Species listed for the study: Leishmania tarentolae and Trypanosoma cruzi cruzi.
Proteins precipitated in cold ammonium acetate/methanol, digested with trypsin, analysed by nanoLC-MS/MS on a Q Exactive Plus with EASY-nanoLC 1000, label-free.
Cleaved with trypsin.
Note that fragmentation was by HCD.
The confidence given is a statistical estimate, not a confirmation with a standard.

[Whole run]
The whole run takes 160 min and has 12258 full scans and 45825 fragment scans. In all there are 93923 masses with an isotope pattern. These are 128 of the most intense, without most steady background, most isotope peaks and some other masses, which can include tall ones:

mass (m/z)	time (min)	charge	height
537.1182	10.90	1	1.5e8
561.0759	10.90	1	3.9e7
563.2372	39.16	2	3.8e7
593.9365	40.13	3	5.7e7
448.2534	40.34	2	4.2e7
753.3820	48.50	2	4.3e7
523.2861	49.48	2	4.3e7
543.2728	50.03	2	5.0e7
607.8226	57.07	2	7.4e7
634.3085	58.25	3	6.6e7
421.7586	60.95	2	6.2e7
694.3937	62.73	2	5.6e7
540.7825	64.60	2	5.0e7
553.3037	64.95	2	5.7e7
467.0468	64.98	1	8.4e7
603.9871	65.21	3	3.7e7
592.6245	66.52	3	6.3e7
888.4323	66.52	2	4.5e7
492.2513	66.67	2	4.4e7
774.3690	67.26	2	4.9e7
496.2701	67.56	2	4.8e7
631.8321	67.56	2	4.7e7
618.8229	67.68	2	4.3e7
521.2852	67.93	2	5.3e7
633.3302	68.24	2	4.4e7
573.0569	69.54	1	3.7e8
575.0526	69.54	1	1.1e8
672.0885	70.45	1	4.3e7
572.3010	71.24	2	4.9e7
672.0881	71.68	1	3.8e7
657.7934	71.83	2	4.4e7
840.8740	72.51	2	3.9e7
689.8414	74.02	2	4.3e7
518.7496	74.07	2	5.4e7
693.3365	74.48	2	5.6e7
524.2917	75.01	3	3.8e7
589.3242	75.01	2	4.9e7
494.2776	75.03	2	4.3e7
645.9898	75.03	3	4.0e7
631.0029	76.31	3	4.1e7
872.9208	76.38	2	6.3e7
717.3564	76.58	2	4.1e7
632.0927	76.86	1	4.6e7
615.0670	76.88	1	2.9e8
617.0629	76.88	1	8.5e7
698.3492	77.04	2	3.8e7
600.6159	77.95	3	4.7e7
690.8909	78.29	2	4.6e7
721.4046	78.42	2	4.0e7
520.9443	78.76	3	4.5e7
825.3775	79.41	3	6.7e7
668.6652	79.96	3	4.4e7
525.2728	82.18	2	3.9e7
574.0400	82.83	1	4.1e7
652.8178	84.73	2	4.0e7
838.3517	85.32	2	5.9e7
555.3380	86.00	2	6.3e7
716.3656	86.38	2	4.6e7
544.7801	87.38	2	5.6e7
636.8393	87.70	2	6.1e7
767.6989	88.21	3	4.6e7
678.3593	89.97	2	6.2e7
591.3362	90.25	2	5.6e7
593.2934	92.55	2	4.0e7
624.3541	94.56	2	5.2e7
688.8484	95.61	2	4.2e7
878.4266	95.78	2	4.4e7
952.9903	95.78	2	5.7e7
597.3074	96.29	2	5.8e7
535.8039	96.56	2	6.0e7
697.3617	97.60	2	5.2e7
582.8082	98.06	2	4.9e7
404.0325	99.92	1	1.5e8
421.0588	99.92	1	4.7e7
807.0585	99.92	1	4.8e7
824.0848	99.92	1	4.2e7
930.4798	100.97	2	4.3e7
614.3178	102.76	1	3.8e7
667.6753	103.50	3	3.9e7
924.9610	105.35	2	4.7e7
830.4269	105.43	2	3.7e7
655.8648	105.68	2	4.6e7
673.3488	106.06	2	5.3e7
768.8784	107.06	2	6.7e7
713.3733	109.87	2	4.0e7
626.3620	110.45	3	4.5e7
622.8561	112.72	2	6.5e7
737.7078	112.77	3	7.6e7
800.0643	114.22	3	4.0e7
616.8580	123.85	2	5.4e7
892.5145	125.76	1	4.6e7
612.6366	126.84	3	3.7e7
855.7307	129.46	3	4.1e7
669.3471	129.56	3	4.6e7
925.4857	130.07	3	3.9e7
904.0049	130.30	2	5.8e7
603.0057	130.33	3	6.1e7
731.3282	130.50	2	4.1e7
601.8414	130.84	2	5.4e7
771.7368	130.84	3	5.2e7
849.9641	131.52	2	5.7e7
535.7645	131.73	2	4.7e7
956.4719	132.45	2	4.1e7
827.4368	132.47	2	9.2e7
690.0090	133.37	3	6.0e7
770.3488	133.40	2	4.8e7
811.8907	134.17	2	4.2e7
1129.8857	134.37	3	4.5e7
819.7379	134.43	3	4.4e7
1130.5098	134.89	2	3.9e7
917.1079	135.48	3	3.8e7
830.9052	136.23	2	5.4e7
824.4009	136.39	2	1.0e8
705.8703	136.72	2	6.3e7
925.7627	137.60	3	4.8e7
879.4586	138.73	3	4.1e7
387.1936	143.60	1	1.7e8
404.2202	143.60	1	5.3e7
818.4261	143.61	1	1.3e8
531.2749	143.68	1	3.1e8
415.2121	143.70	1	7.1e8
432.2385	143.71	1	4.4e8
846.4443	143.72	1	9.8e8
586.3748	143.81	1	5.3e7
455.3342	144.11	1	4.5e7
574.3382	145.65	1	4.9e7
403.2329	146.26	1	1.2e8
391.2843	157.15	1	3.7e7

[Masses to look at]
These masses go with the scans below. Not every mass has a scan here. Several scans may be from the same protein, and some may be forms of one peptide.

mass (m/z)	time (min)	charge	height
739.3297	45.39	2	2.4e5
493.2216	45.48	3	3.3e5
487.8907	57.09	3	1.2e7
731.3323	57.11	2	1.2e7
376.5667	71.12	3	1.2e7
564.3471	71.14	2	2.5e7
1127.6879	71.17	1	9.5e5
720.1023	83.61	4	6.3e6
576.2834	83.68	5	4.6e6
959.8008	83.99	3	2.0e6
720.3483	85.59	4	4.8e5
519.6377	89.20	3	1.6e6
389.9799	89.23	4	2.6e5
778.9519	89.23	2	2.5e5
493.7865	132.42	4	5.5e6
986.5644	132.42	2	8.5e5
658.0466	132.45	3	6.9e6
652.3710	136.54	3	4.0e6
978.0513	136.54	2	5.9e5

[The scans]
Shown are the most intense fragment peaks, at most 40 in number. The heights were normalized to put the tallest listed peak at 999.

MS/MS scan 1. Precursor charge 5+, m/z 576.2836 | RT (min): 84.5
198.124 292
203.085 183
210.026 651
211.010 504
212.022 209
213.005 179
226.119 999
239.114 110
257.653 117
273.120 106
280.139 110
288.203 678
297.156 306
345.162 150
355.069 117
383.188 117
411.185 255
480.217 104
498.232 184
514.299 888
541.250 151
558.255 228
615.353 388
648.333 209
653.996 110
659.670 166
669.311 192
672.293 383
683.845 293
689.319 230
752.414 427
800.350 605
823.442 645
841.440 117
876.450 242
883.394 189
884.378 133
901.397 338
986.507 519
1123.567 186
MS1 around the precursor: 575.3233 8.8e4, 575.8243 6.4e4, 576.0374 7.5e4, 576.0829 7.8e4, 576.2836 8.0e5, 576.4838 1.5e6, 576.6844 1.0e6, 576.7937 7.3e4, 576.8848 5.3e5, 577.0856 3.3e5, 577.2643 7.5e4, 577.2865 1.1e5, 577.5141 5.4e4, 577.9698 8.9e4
Proposed peptides:
#1 MAAHFNQTPQANSLAATHYAHTPELR - 0.99
From: Uncharacterized protein (LtaPh_0805500, A0A640KEM1)
Peak assignments: int(PQ-CO) (198.124) | b_2 (203.085) | int(PQ) (226.119) | int(TH) (239.114) | y_4++ (257.653) | int(ANS) (273.120) | int(AAH) (280.139) | y_2 (288.203) | int(PQA) (297.156) | a_4 (383.188) | b_4 (411.185) | int(PQANS) (498.232) | y_4 (514.299) | b_5 (558.255) | y_5 (615.353) | y_11++ (648.333) | y_18+++ (659.670) | b_6 (672.293) | y_12++ (683.845) | y_6 (752.414) | b_7 (800.350) | y_7 (823.442) | y_16++ (876.450) | b_8-H2O (883.394) | b_8-NH3 (884.378) | b_8 (901.397) | y_8 (986.507) | y_9 (1123.567)

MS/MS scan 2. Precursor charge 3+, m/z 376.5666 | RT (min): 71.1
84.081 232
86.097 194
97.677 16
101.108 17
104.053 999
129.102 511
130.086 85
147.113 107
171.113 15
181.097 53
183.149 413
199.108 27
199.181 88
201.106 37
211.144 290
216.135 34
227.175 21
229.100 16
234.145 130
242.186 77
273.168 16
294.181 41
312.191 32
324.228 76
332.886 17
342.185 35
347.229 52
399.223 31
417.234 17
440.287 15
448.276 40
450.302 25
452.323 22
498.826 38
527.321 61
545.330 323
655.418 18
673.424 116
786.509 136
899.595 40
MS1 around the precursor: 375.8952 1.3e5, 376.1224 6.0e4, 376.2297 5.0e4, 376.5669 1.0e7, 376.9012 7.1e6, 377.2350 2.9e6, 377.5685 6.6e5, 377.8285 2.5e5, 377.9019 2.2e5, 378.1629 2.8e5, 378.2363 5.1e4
Proposed peptides:
#1 MPLLKPTLSK - 0.99
From: Uncharacterized protein (LtaPh_0805500, A0A640KEM1)
Peak assignments: imm. K-NH3 (84.081) | imm. L/I (86.097) | imm. K (101.108) | imm. M (104.053) | y_1-H2O (129.102) | y_1-NH3 (130.086) | y_1 (147.113) | int(PT-CO) (171.113) | int(PT-H2O) (181.097) | int(PL-CO) (183.149) | int(PT) (199.108) | int(LL-CO) (199.181) | a_2 (201.106) | int(PL) (211.144) | y_2-H2O (216.135) | int(LL) (227.175) | b_2 (229.100) | y_2 (234.145) | int(LK) (242.186) | y_5++ (273.168) | int(PTL-H2O) (294.181) | int(PTL) (312.191) | int(PLL) (324.228) | y_9+++ (332.886) | b_3 (342.185) | y_3 (347.229) | int(PTLS) (399.223) | int(LKPT) (440.287) | y_4 (448.276) | y_8++ (450.302) | int(PLLK) (452.323) | y_9++ (498.826) | y_5-H2O (527.321) | y_5 (545.330) | y_6-H2O (655.418) | y_6 (673.424) | y_7 (786.509) | y_8 (899.595)

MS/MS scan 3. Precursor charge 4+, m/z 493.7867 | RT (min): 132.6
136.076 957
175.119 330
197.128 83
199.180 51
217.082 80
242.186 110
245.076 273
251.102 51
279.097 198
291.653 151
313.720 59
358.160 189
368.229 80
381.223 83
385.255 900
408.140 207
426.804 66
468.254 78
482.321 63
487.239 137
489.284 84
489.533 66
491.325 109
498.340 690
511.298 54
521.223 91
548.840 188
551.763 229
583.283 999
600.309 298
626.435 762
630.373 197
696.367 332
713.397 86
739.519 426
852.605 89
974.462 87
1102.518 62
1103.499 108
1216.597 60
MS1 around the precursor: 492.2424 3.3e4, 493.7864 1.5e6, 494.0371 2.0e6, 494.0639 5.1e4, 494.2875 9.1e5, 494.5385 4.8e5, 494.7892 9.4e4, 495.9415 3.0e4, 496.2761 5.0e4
Proposed peptides:
#1 QLRSDIYDELLKLPLR - 0.99
From: Uncharacterized protein (LtaPh_0805500, A0A640KEM1)
Peak assignments: imm. Y (136.076) | y_1 (175.119) | int(DE-CO) (217.082) | int(LK) (242.186) | int(DE) (245.076) | int(YD-CO) (251.102) | int(YD) (279.097) | b_5-H2O++ (291.653) | y_5++ (313.720) | int(DEL) (358.160) | y_3-NH3 (368.229) | b_3-NH3 (381.223) | y_3 (385.255) | int(YDE) (408.140) | y_7++ (426.804) | b_4-NH3 (468.254) | y_8-H2O++ (482.321) | b_8-H2O++ (487.239) | prec-H2O++++ (489.284) | prec-NH3++++ (489.533) | y_8++ (491.325) | y_4 (498.340) | int(IYDE) (521.223) | y_9++ (548.840) | b_9-H2O++ (551.763) | b_5-NH3 (583.283) | b_5 (600.309) | y_5 (626.435) | y_10++ (630.373) | b_6-NH3 (696.367) | b_6 (713.397) | y_6 (739.519) | y_7 (852.605) | b_8-NH3 (974.462) | b_9-H2O (1102.518) | b_9-NH3 (1103.499)

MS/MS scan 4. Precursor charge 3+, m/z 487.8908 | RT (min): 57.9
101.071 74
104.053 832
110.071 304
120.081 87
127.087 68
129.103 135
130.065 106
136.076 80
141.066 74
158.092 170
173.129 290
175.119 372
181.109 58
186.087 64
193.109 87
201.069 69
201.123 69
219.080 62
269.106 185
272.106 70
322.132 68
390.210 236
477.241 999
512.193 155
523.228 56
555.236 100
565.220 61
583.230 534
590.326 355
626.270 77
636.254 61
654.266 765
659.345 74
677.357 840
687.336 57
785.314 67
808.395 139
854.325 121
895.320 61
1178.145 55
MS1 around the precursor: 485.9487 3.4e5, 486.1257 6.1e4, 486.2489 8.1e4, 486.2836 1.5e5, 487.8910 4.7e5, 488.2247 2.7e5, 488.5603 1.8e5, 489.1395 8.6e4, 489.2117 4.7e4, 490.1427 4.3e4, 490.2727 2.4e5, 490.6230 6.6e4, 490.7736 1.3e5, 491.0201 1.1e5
Proposed peptides:
#1 HMADGAAMSLSSQR - 0.99
From: Uncharacterized protein (LtaPh_0805500, A0A640KEM1)
Peak assignments: imm. Q (101.071) | imm. M (104.053) | imm. H (110.071) | y_1-NH3 (158.092) | int(SL-CO) (173.129) | y_1 (175.119) | int(MS-H2O) (201.069) | int(SL) (201.123) | int(MS) (219.080) | b_2 (269.106) | b_3-H2O (322.132) | y_3 (390.210) | y_4 (477.241) | b_5 (512.193) | a_6 (555.236) | b_6-H2O (565.220) | b_6 (583.230) | y_5 (590.326) | a_7 (626.270) | b_7-H2O (636.254) | b_7 (654.266) | y_6-H2O (659.345) | y_6 (677.357) | b_8 (785.314) | y_7 (808.395) | b_9-H2O (854.325)

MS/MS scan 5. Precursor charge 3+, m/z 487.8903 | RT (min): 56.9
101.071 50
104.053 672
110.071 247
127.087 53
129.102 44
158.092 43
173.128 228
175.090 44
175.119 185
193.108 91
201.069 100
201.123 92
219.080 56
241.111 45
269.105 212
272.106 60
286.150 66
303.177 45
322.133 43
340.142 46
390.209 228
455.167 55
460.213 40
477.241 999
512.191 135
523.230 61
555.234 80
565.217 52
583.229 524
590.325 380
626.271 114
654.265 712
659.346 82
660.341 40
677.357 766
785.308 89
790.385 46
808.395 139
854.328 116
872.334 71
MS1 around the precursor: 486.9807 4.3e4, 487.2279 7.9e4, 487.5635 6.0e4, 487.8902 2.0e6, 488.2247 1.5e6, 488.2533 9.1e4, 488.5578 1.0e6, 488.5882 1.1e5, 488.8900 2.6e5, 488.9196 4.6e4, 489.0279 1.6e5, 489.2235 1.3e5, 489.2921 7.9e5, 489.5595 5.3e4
The same precursor as scan 4. Shared peaks include scan 4's b_7, b_8, y_1, y_3, y_4, y_5, y_6 and y_7.
Proposed peptides:
#1 HMADGAAMSLSSQR - 0.99
From: Uncharacterized protein (LtaPh_0805500, A0A640KEM1)
Peak assignments: imm. Q (101.071) | imm. M (104.053) | imm. H (110.071) | y_1-NH3 (158.092) | int(SL-CO) (173.128) | y_1 (175.119) | int(MS-H2O) (201.069) | int(SL) (201.123) | int(MS) (219.080) | a_2 (241.111) | b_2 (269.105) | y_2-NH3 (286.150) | y_2 (303.177) | b_3-H2O (322.133) | b_3 (340.142) | y_3 (390.209) | b_4 (455.167) | y_4-NH3 (460.213) | y_4 (477.241) | b_5 (512.191) | a_6 (555.234) | b_6-H2O (565.217) | b_6 (583.229) | y_5 (590.325) | a_7 (626.271) | b_7 (654.265) | y_6-H2O (659.346) | y_6 (677.357) | b_8 (785.308) | y_7-H2O (790.385) | y_7 (808.395) | b_9-H2O (854.328) | b_9 (872.334)

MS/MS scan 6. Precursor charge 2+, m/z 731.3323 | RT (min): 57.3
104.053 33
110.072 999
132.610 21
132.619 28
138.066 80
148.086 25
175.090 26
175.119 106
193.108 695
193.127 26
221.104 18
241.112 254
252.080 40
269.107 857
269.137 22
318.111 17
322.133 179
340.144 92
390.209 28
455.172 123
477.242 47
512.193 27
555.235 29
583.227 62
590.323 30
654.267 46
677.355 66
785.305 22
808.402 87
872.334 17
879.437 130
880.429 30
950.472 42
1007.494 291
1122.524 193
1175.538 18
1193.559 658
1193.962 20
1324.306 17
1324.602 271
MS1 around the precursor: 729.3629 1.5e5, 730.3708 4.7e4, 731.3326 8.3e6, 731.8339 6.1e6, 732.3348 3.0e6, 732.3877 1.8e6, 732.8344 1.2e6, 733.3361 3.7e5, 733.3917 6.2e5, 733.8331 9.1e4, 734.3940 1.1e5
Same neutral mass as scan 4, at another charge. Shared peaks include that scan's b_7, b_8, y_1, y_3, y_4, y_5, y_6 and y_7.
Proposed peptides:
#1 HMADGAAMSLSSQR - 0.99
From: Uncharacterized protein (LtaPh_0805500, A0A640KEM1)
Peak assignments: imm. M (104.053) | imm. H (110.072) | y_1 (175.119) | a_2 (241.112) | b_2 (269.107) | int(MAD) (318.111) | b_3-H2O (322.133) | b_3 (340.144) | y_3 (390.209) | b_4 (455.172) | y_4 (477.242) | b_5 (512.193) | a_6 (555.235) | b_6 (583.227) | y_5 (590.323) | b_7 (654.267) | y_6 (677.355) | b_8 (785.305) | y_7 (808.402) | b_9 (872.334) | y_8 (879.437) | y_9 (950.472) | y_10 (1007.494) | y_11 (1122.524) | y_12-H2O (1175.538) | y_12 (1193.559) | y_13 (1324.602)

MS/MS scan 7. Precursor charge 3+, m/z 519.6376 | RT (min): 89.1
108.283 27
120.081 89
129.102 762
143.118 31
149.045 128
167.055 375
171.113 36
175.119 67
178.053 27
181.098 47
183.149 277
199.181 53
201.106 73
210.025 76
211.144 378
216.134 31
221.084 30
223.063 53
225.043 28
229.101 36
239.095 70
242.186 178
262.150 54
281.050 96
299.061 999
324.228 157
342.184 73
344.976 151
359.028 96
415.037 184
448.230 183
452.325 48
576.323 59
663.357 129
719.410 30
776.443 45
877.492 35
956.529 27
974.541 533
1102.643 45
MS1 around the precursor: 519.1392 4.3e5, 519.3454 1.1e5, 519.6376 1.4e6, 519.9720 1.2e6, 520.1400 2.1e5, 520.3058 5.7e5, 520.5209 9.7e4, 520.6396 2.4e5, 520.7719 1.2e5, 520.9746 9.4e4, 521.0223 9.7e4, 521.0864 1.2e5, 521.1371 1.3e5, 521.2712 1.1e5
Against scan 2, this peptide measures about 429.21 Da heavier. Shared peaks include that scan's b_2 and b_3. Shifted by that mass: scan 2's y_1 to 576.323 (y_4 here), y_2 to 663.357 (y_5 here), y_3 to 776.443 (y_6 here), y_4 to 877.492 (y_7 here), y_5 to 974.541 (y_8 here).
Proposed peptides:
#1 MPLLKPTLSKWSR - 0.99
From: Uncharacterized protein (LtaPh_0805500, A0A640KEM1)
Peak assignments: y_1 (175.119) | a_2 (201.106) | b_2 (229.101) | y_2 (262.150) | int(PLL) (324.228) | b_3 (342.184) | y_3 (448.230) | int(PLLK) (452.325) | y_4 (576.323) | y_5 (663.357) | y_6 (776.443) | y_7 (877.492) | y_8-H2O (956.529) | y_8 (974.541) | y_9 (1102.643)

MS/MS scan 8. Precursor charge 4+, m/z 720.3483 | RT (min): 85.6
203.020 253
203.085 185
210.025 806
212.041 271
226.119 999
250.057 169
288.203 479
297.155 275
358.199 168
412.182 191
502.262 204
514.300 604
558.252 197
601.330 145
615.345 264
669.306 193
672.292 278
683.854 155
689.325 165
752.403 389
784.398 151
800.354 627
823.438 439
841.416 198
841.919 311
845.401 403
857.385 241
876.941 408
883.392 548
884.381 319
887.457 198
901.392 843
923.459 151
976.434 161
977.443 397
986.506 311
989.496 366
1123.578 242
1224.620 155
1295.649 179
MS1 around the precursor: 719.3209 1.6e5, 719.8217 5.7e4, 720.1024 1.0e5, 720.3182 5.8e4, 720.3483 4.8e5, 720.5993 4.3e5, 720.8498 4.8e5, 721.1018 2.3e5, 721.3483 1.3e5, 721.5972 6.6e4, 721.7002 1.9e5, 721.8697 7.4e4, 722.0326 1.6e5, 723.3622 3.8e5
Compared with scan 1, this peptide measures about 0.98 Da heavier. Shared peaks include that scan's y_2, y_4, y_5, y_6, y_7, y_8, y_9 and y_12++. Shifted by that mass, divided by the ion's charge: that scan's y_16++ to 876.941.
Proposed peptides:
#1 MAAHFNQTPQAN(+0.98)SLAATHYAHTPELR - 0.55
From: Uncharacterized protein (LtaPh_0805500, A0A640KEM1), if the peptide is right
Peak assignments: b_2 (203.085) | int(PQ) (226.119) | y_2 (288.203) | int(PQA) (297.155) | int(PQAN(+0.98)) (412.182) | y_4 (514.300) | b_5 (558.252) | y_5 (615.345) | b_6 (672.292) | y_12++ (683.854) | y_6 (752.403) | b_7 (800.354) | y_7 (823.438) | y_15++ (841.416) | y_15++ M+1 (841.919) | y_16++ (876.941) | b_8-H2O (883.392) | b_8-NH3 (884.381) | b_8 (901.392) | y_8 (986.506) | y_18++ (989.496) | y_9 (1123.578) | y_10 (1224.620) | y_11 (1295.649)

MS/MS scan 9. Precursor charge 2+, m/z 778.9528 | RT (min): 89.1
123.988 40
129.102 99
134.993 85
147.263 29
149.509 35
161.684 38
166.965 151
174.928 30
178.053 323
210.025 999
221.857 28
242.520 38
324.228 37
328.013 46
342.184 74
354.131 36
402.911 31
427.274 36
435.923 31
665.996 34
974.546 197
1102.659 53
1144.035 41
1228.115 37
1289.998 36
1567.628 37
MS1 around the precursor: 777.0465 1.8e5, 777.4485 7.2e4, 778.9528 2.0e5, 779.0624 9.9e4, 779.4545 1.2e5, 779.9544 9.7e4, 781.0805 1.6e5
Same neutral mass as scan 7, in a different charge state and at about the same time. The peaks in common include scan 7's b_3, y_8 and y_9.
Proposed peptides:
#1 MPLLKPTLSKWSR - 0.90
From: Uncharacterized protein (LtaPh_0805500, A0A640KEM1)
Peak assignments: b_3 (342.184) | y_8 (974.546) | y_9 (1102.659)

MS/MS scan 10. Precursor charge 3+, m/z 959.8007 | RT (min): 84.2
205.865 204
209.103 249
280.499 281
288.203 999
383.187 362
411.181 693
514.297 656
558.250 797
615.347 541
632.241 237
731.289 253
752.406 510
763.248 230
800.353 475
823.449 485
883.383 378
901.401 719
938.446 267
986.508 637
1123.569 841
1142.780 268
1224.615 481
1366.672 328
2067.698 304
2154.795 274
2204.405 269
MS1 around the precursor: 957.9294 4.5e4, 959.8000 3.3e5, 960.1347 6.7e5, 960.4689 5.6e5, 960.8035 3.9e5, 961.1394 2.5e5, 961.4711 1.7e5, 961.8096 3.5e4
The same neutral mass as scan 1, at another charge and at about the same time. The peaks in common include scan 1's b_8, y_2, y_4, y_5, y_6, y_7, y_8 and y_9.
Proposed peptides:
#1 MAAHFNQTPQANSLAATHYAHTPELR - 0.99
From: Uncharacterized protein (LtaPh_0805500, A0A640KEM1)
Peak assignments: int(AH) (209.103) | y_2 (288.203) | a_4 (383.187) | b_4 (411.181) | y_4 (514.297) | b_5 (558.250) | y_5 (615.347) | y_6 (752.406) | b_7 (800.353) | y_7 (823.449) | b_8-H2O (883.383) | b_8 (901.401) | y_8 (986.508) | y_9 (1123.569) | y_10 (1224.615)

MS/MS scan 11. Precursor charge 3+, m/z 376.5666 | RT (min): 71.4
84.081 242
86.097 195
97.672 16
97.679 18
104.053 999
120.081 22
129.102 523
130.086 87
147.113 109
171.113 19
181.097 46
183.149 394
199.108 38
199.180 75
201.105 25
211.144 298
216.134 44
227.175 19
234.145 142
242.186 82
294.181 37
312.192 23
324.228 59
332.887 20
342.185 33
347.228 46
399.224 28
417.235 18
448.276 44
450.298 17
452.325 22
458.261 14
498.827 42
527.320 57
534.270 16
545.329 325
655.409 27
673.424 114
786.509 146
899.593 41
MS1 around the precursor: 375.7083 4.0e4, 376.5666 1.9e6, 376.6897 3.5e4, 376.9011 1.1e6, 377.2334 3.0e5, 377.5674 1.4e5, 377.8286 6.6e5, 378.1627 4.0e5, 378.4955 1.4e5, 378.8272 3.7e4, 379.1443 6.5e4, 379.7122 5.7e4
Same precursor as scan 2 and at about the same time. Recurring here: that scan's y_4, y_5, y_6, y_7, y_8, y_8++, y_9++ and y_9+++.
Proposed peptides:
#1 MPLLKPTLSK - 0.99
From: Uncharacterized protein (LtaPh_0805500, A0A640KEM1)
Peak assignments: imm. K-NH3 (84.081) | imm. L/I (86.097) | imm. M (104.053) | y_1-H2O (129.102) | y_1-NH3 (130.086) | y_1 (147.113) | int(PT-CO) (171.113) | int(PT-H2O) (181.097) | int(PL-CO) (183.149) | int(PT) (199.108) | int(LL-CO) (199.180) | a_2 (201.105) | int(PL) (211.144) | y_2-H2O (216.134) | int(LL) (227.175) | y_2 (234.145) | int(LK) (242.186) | int(PTL-H2O) (294.181) | int(PTL) (312.192) | int(PLL) (324.228) | y_9+++ (332.887) | b_3 (342.185) | y_3 (347.228) | int(PTLS) (399.224) | y_4 (448.276) | y_8++ (450.298) | int(PLLK) (452.325) | y_9++ (498.827) | y_5-H2O (527.320) | y_5 (545.329) | y_6-H2O (655.409) | y_6 (673.424) | y_7 (786.509) | y_8 (899.593)

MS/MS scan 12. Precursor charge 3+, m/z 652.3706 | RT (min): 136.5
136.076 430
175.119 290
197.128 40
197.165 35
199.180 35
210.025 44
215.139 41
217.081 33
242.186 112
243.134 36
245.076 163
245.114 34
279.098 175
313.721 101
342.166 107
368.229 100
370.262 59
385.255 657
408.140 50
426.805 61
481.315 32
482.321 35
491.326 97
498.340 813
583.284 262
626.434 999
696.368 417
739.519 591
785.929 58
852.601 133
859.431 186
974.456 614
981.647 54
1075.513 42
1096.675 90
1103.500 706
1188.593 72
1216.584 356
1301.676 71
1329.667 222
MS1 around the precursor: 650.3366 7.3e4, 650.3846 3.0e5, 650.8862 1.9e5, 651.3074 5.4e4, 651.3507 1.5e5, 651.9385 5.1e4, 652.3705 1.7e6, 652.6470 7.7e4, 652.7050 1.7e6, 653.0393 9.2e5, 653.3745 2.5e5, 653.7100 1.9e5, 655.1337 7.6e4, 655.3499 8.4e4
Compared with scan 3, the neutral mass is about 17.03 Da lighter. Recurring here: that scan's y_3, y_4, y_5, y_5++, y_6, y_7, y_7++ and y_8++. Moved by the same mass: scan 3's b_5 to 583.284, b_6 to 696.368.
Proposed peptides:
#1 (-17.03)-QLRSDIYDELLKLPLR - 0.99
From: Uncharacterized protein (LtaPh_0805500, A0A640KEM1)
Peak assignments: imm. Y (136.076) | y_1 (175.119) | a_2 (197.128) | int(EL-CO) (215.139) | int(DE-CO) (217.081) | int(LK) (242.186) | int(EL) (243.134) | int(DE) (245.076) | int(YD) (279.098) | y_5++ (313.721) | y_3-NH3 (368.229) | y_6++ (370.262) | y_3 (385.255) | int(YDE) (408.140) | y_7++ (426.805) | y_4-NH3 (481.315) | y_8-H2O++ (482.321) | y_8++ (491.326) | y_4 (498.340) | b_5 (583.284) | y_5 (626.434) | b_6 (696.368) | y_6 (739.519) | b_13++ (785.929) | y_7 (852.601) | b_7 (859.431) | b_8 (974.456) | y_8 (981.647) | a_9 (1075.513) | y_9 (1096.675) | b_9 (1103.500) | a_10 (1188.593) | b_10 (1216.584) | a_11 (1301.676) | b_11 (1329.667)

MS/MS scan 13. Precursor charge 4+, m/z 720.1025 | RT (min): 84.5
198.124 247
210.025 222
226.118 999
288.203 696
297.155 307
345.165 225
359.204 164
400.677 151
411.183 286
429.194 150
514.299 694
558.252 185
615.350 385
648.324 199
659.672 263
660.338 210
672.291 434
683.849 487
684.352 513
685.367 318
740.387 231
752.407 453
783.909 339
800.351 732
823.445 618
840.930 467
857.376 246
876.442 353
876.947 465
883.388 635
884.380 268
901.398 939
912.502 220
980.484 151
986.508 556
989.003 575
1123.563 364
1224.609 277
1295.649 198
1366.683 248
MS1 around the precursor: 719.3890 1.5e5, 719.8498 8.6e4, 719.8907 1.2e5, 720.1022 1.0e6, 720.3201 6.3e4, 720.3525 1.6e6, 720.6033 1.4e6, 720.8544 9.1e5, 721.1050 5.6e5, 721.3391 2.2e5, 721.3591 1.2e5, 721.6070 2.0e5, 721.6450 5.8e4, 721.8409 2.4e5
The same neutral mass as scan 10, in a different charge state and at about the same time. Shared peaks include that scan's y_2, y_4, y_5, y_6, y_7, y_8, y_9 and y_10.
Proposed peptides:
#1 MAAHFNQTPQANSLAATHYAHTPELR - 0.99
From: Uncharacterized protein (LtaPh_0805500, A0A640KEM1)
Peak assignments: int(PQ-CO) (198.124) | int(PQ) (226.118) | y_2 (288.203) | int(PQA) (297.155) | b_7++ (400.677) | b_4 (411.183) | y_4 (514.299) | b_5 (558.252) | y_5 (615.350) | y_11++ (648.324) | y_18+++ (659.672) | b_6 (672.291) | y_12++ (683.849) | y_12++ M+1 (684.352) | y_13++ (740.387) | y_6 (752.407) | y_14++ (783.909) | b_7 (800.351) | y_7 (823.445) | y_15++ (840.930) | y_16++ (876.442) | y_16++ M+1 (876.947) | b_8-H2O (883.388) | b_8-NH3 (884.380) | b_8 (901.398) | y_18-NH3++ (980.484) | y_8 (986.508) | y_18++ (989.003) | y_9 (1123.563) | y_10 (1224.609) | y_11 (1295.649) | y_12 (1366.683)

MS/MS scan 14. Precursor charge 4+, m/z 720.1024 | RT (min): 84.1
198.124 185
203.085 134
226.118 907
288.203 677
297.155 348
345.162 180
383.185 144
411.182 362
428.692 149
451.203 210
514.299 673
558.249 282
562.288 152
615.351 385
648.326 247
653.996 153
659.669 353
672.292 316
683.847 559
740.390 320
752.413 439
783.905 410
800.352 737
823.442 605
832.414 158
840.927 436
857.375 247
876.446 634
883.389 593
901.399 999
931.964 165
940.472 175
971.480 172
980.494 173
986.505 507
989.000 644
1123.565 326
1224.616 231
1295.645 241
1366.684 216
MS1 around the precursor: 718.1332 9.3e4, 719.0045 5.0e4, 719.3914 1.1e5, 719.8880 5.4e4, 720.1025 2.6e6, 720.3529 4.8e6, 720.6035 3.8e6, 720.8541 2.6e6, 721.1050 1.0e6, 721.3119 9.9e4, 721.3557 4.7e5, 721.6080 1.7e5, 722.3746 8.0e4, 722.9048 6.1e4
Same neutral mass as scan 10, at another charge and at about the same time. Shared peaks include that scan's y_2, y_4, y_5, y_6, y_7, y_8, y_9 and y_10.
Proposed peptides:
#1 MAAHFNQTPQANSLAATHYAHTPELR - 0.99
From: Uncharacterized protein (LtaPh_0805500, A0A640KEM1)
Peak assignments: int(PQ-CO) (198.124) | b_2 (203.085) | int(PQ) (226.118) | y_2 (288.203) | int(PQA) (297.155) | a_4 (383.185) | b_4 (411.182) | b_8++ (451.203) | y_4 (514.299) | b_5 (558.249) | y_9++ (562.288) | y_5 (615.351) | y_11++ (648.326) | y_18+++ (659.669) | b_6 (672.292) | y_12++ (683.847) | y_13++ (740.390) | y_6 (752.413) | y_14++ (783.905) | b_7 (800.352) | y_7 (823.442) | y_15-NH3++ (832.414) | y_15++ (840.927) | y_16++ (876.446) | b_8-H2O (883.389) | b_8 (901.399) | y_17-NH3++ (931.964) | y_17++ (940.472) | y_18-NH3++ (980.494) | y_8 (986.505) | y_18++ (989.000) | y_9 (1123.565) | y_10 (1224.616) | y_11 (1295.645) | y_12 (1366.684)

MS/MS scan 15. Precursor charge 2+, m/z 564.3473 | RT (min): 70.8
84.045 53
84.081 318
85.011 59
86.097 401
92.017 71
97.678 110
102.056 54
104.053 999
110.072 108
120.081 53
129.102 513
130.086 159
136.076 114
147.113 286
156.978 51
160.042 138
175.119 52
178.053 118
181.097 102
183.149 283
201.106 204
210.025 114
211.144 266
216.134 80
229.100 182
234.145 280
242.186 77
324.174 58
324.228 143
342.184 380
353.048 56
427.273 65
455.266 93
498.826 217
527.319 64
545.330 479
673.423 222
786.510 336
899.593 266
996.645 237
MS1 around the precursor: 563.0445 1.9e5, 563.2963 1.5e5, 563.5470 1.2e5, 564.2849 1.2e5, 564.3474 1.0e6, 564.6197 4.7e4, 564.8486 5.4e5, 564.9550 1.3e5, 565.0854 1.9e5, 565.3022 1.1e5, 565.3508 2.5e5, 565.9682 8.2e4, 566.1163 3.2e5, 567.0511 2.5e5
The same neutral mass as scan 2, in a different charge state and at about the same time. The peaks in common include that scan's b_3, y_1, y_2, y_5, y_6, y_7, y_8 and y_9++.
Proposed peptides:
#1 MPLLKPTLSK - 0.99
From: Uncharacterized protein (LtaPh_0805500, A0A640KEM1)
Peak assignments: imm. K-NH3 (84.081) | imm. L/I (86.097) | imm. M (104.053) | y_1-H2O (129.102) | y_1-NH3 (130.086) | y_1 (147.113) | int(PL-CO) (183.149) | a_2 (201.106) | int(PL) (211.144) | y_2-H2O (216.134) | b_2 (229.100) | y_2 (234.145) | int(LK) (242.186) | b_3-H2O (324.174) | int(PLL) (324.228) | b_3 (342.184) | a_4 (427.273) | b_4 (455.266) | y_9++ (498.826) | y_5-H2O (527.319) | y_5 (545.330) | y_6 (673.423) | y_7 (786.510) | y_8 (899.593) | y_9 (996.645)

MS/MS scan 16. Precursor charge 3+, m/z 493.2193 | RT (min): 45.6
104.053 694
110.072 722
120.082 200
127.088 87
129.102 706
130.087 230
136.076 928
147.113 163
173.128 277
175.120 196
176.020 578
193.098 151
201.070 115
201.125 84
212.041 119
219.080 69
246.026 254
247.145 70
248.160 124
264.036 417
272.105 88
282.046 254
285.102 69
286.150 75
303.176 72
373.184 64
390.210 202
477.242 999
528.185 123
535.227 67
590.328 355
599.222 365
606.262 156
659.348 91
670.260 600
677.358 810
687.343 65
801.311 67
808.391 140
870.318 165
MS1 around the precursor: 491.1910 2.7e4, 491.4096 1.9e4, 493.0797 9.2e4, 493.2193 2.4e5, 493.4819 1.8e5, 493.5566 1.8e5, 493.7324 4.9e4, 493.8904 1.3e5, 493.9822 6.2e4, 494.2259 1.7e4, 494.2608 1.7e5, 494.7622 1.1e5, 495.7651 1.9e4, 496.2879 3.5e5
Against scan 4, the neutral mass is about 15.99 Da heavier. Shared peaks include scan 4's y_1, y_3, y_4, y_5, y_6 and y_7. Shifted by that mass: scan 4's b_5 to 528.185, b_6 to 599.222, b_7 to 670.260, b_8 to 801.311.
Proposed peptides:
#1 HM(+15.99)ADGAAMSLSSQR - 0.90
From: Uncharacterized protein (LtaPh_0805500, A0A640KEM1)
Peak assignments: imm. M (104.053) | imm. H (110.072) | int(SL-CO) (173.128) | y_1 (175.120) | int(SL) (201.125) | int(M(+15.99)A) (219.080) | b_2 (285.102) | y_2-NH3 (286.150) | y_2 (303.176) | y_3-NH3 (373.184) | y_3 (390.210) | y_4 (477.242) | b_5 (528.185) | b_6-CH4SO (535.227) | y_5 (590.328) | b_6 (599.222) | b_7-CH4SO (606.262) | y_6-H2O (659.348) | b_7 (670.260) | y_6 (677.358) | b_8 (801.311) | y_7 (808.391) | b_9-H2O (870.318)

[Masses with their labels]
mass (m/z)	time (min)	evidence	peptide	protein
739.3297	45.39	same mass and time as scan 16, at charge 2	HM(+15.99)ADGAAMSLSSQR	Uncharacterized protein (A0A640KEM1)
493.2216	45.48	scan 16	HM(+15.99)ADGAAMSLSSQR	Uncharacterized protein (A0A640KEM1)
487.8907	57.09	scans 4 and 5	HMADGAAMSLSSQR	Uncharacterized protein (A0A640KEM1)
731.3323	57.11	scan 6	HMADGAAMSLSSQR	Uncharacterized protein (A0A640KEM1)
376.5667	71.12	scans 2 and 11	MPLLKPTLSK	Uncharacterized protein (A0A640KEM1)
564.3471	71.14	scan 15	MPLLKPTLSK	Uncharacterized protein (A0A640KEM1)
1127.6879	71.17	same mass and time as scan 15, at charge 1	MPLLKPTLSK	Uncharacterized protein (A0A640KEM1)
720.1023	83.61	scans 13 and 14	MAAHFNQTPQANSLAATHYAHTPELR	Uncharacterized protein (A0A640KEM1)
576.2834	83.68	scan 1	MAAHFNQTPQANSLAATHYAHTPELR	Uncharacterized protein (A0A640KEM1)
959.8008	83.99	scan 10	MAAHFNQTPQANSLAATHYAHTPELR	Uncharacterized protein (A0A640KEM1)
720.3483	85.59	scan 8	MAAHFNQTPQAN(+0.98)SLAATHYAHTPELR (uncertain)	Uncharacterized protein (A0A640KEM1), if the peptide is right
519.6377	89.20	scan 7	MPLLKPTLSKWSR	Uncharacterized protein (A0A640KEM1)
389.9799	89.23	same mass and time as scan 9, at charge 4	MPLLKPTLSKWSR	Uncharacterized protein (A0A640KEM1)
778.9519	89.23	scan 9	MPLLKPTLSKWSR	Uncharacterized protein (A0A640KEM1)
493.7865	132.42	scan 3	QLRSDIYDELLKLPLR	Uncharacterized protein (A0A640KEM1)
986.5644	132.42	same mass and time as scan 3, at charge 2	QLRSDIYDELLKLPLR	Uncharacterized protein (A0A640KEM1)
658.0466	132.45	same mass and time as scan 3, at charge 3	QLRSDIYDELLKLPLR	Uncharacterized protein (A0A640KEM1)
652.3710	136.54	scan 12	(-17.03)-QLRSDIYDELLKLPLR	Uncharacterized protein (A0A640KEM1)
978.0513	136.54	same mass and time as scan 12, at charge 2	(-17.03)-QLRSDIYDELLKLPLR	Uncharacterized protein (A0A640KEM1)

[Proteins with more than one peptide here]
- Scans 1, 2, 3, 4, 5, 6, 7, 9, 10, 11, 12, 13, 14, 15 and 16: 5 peptides of Uncharacterized protein (LtaPh_0805500, A0A640KEM1). These scans cover residues 45-113 of its 276 residues. Scan 8 may belong here too.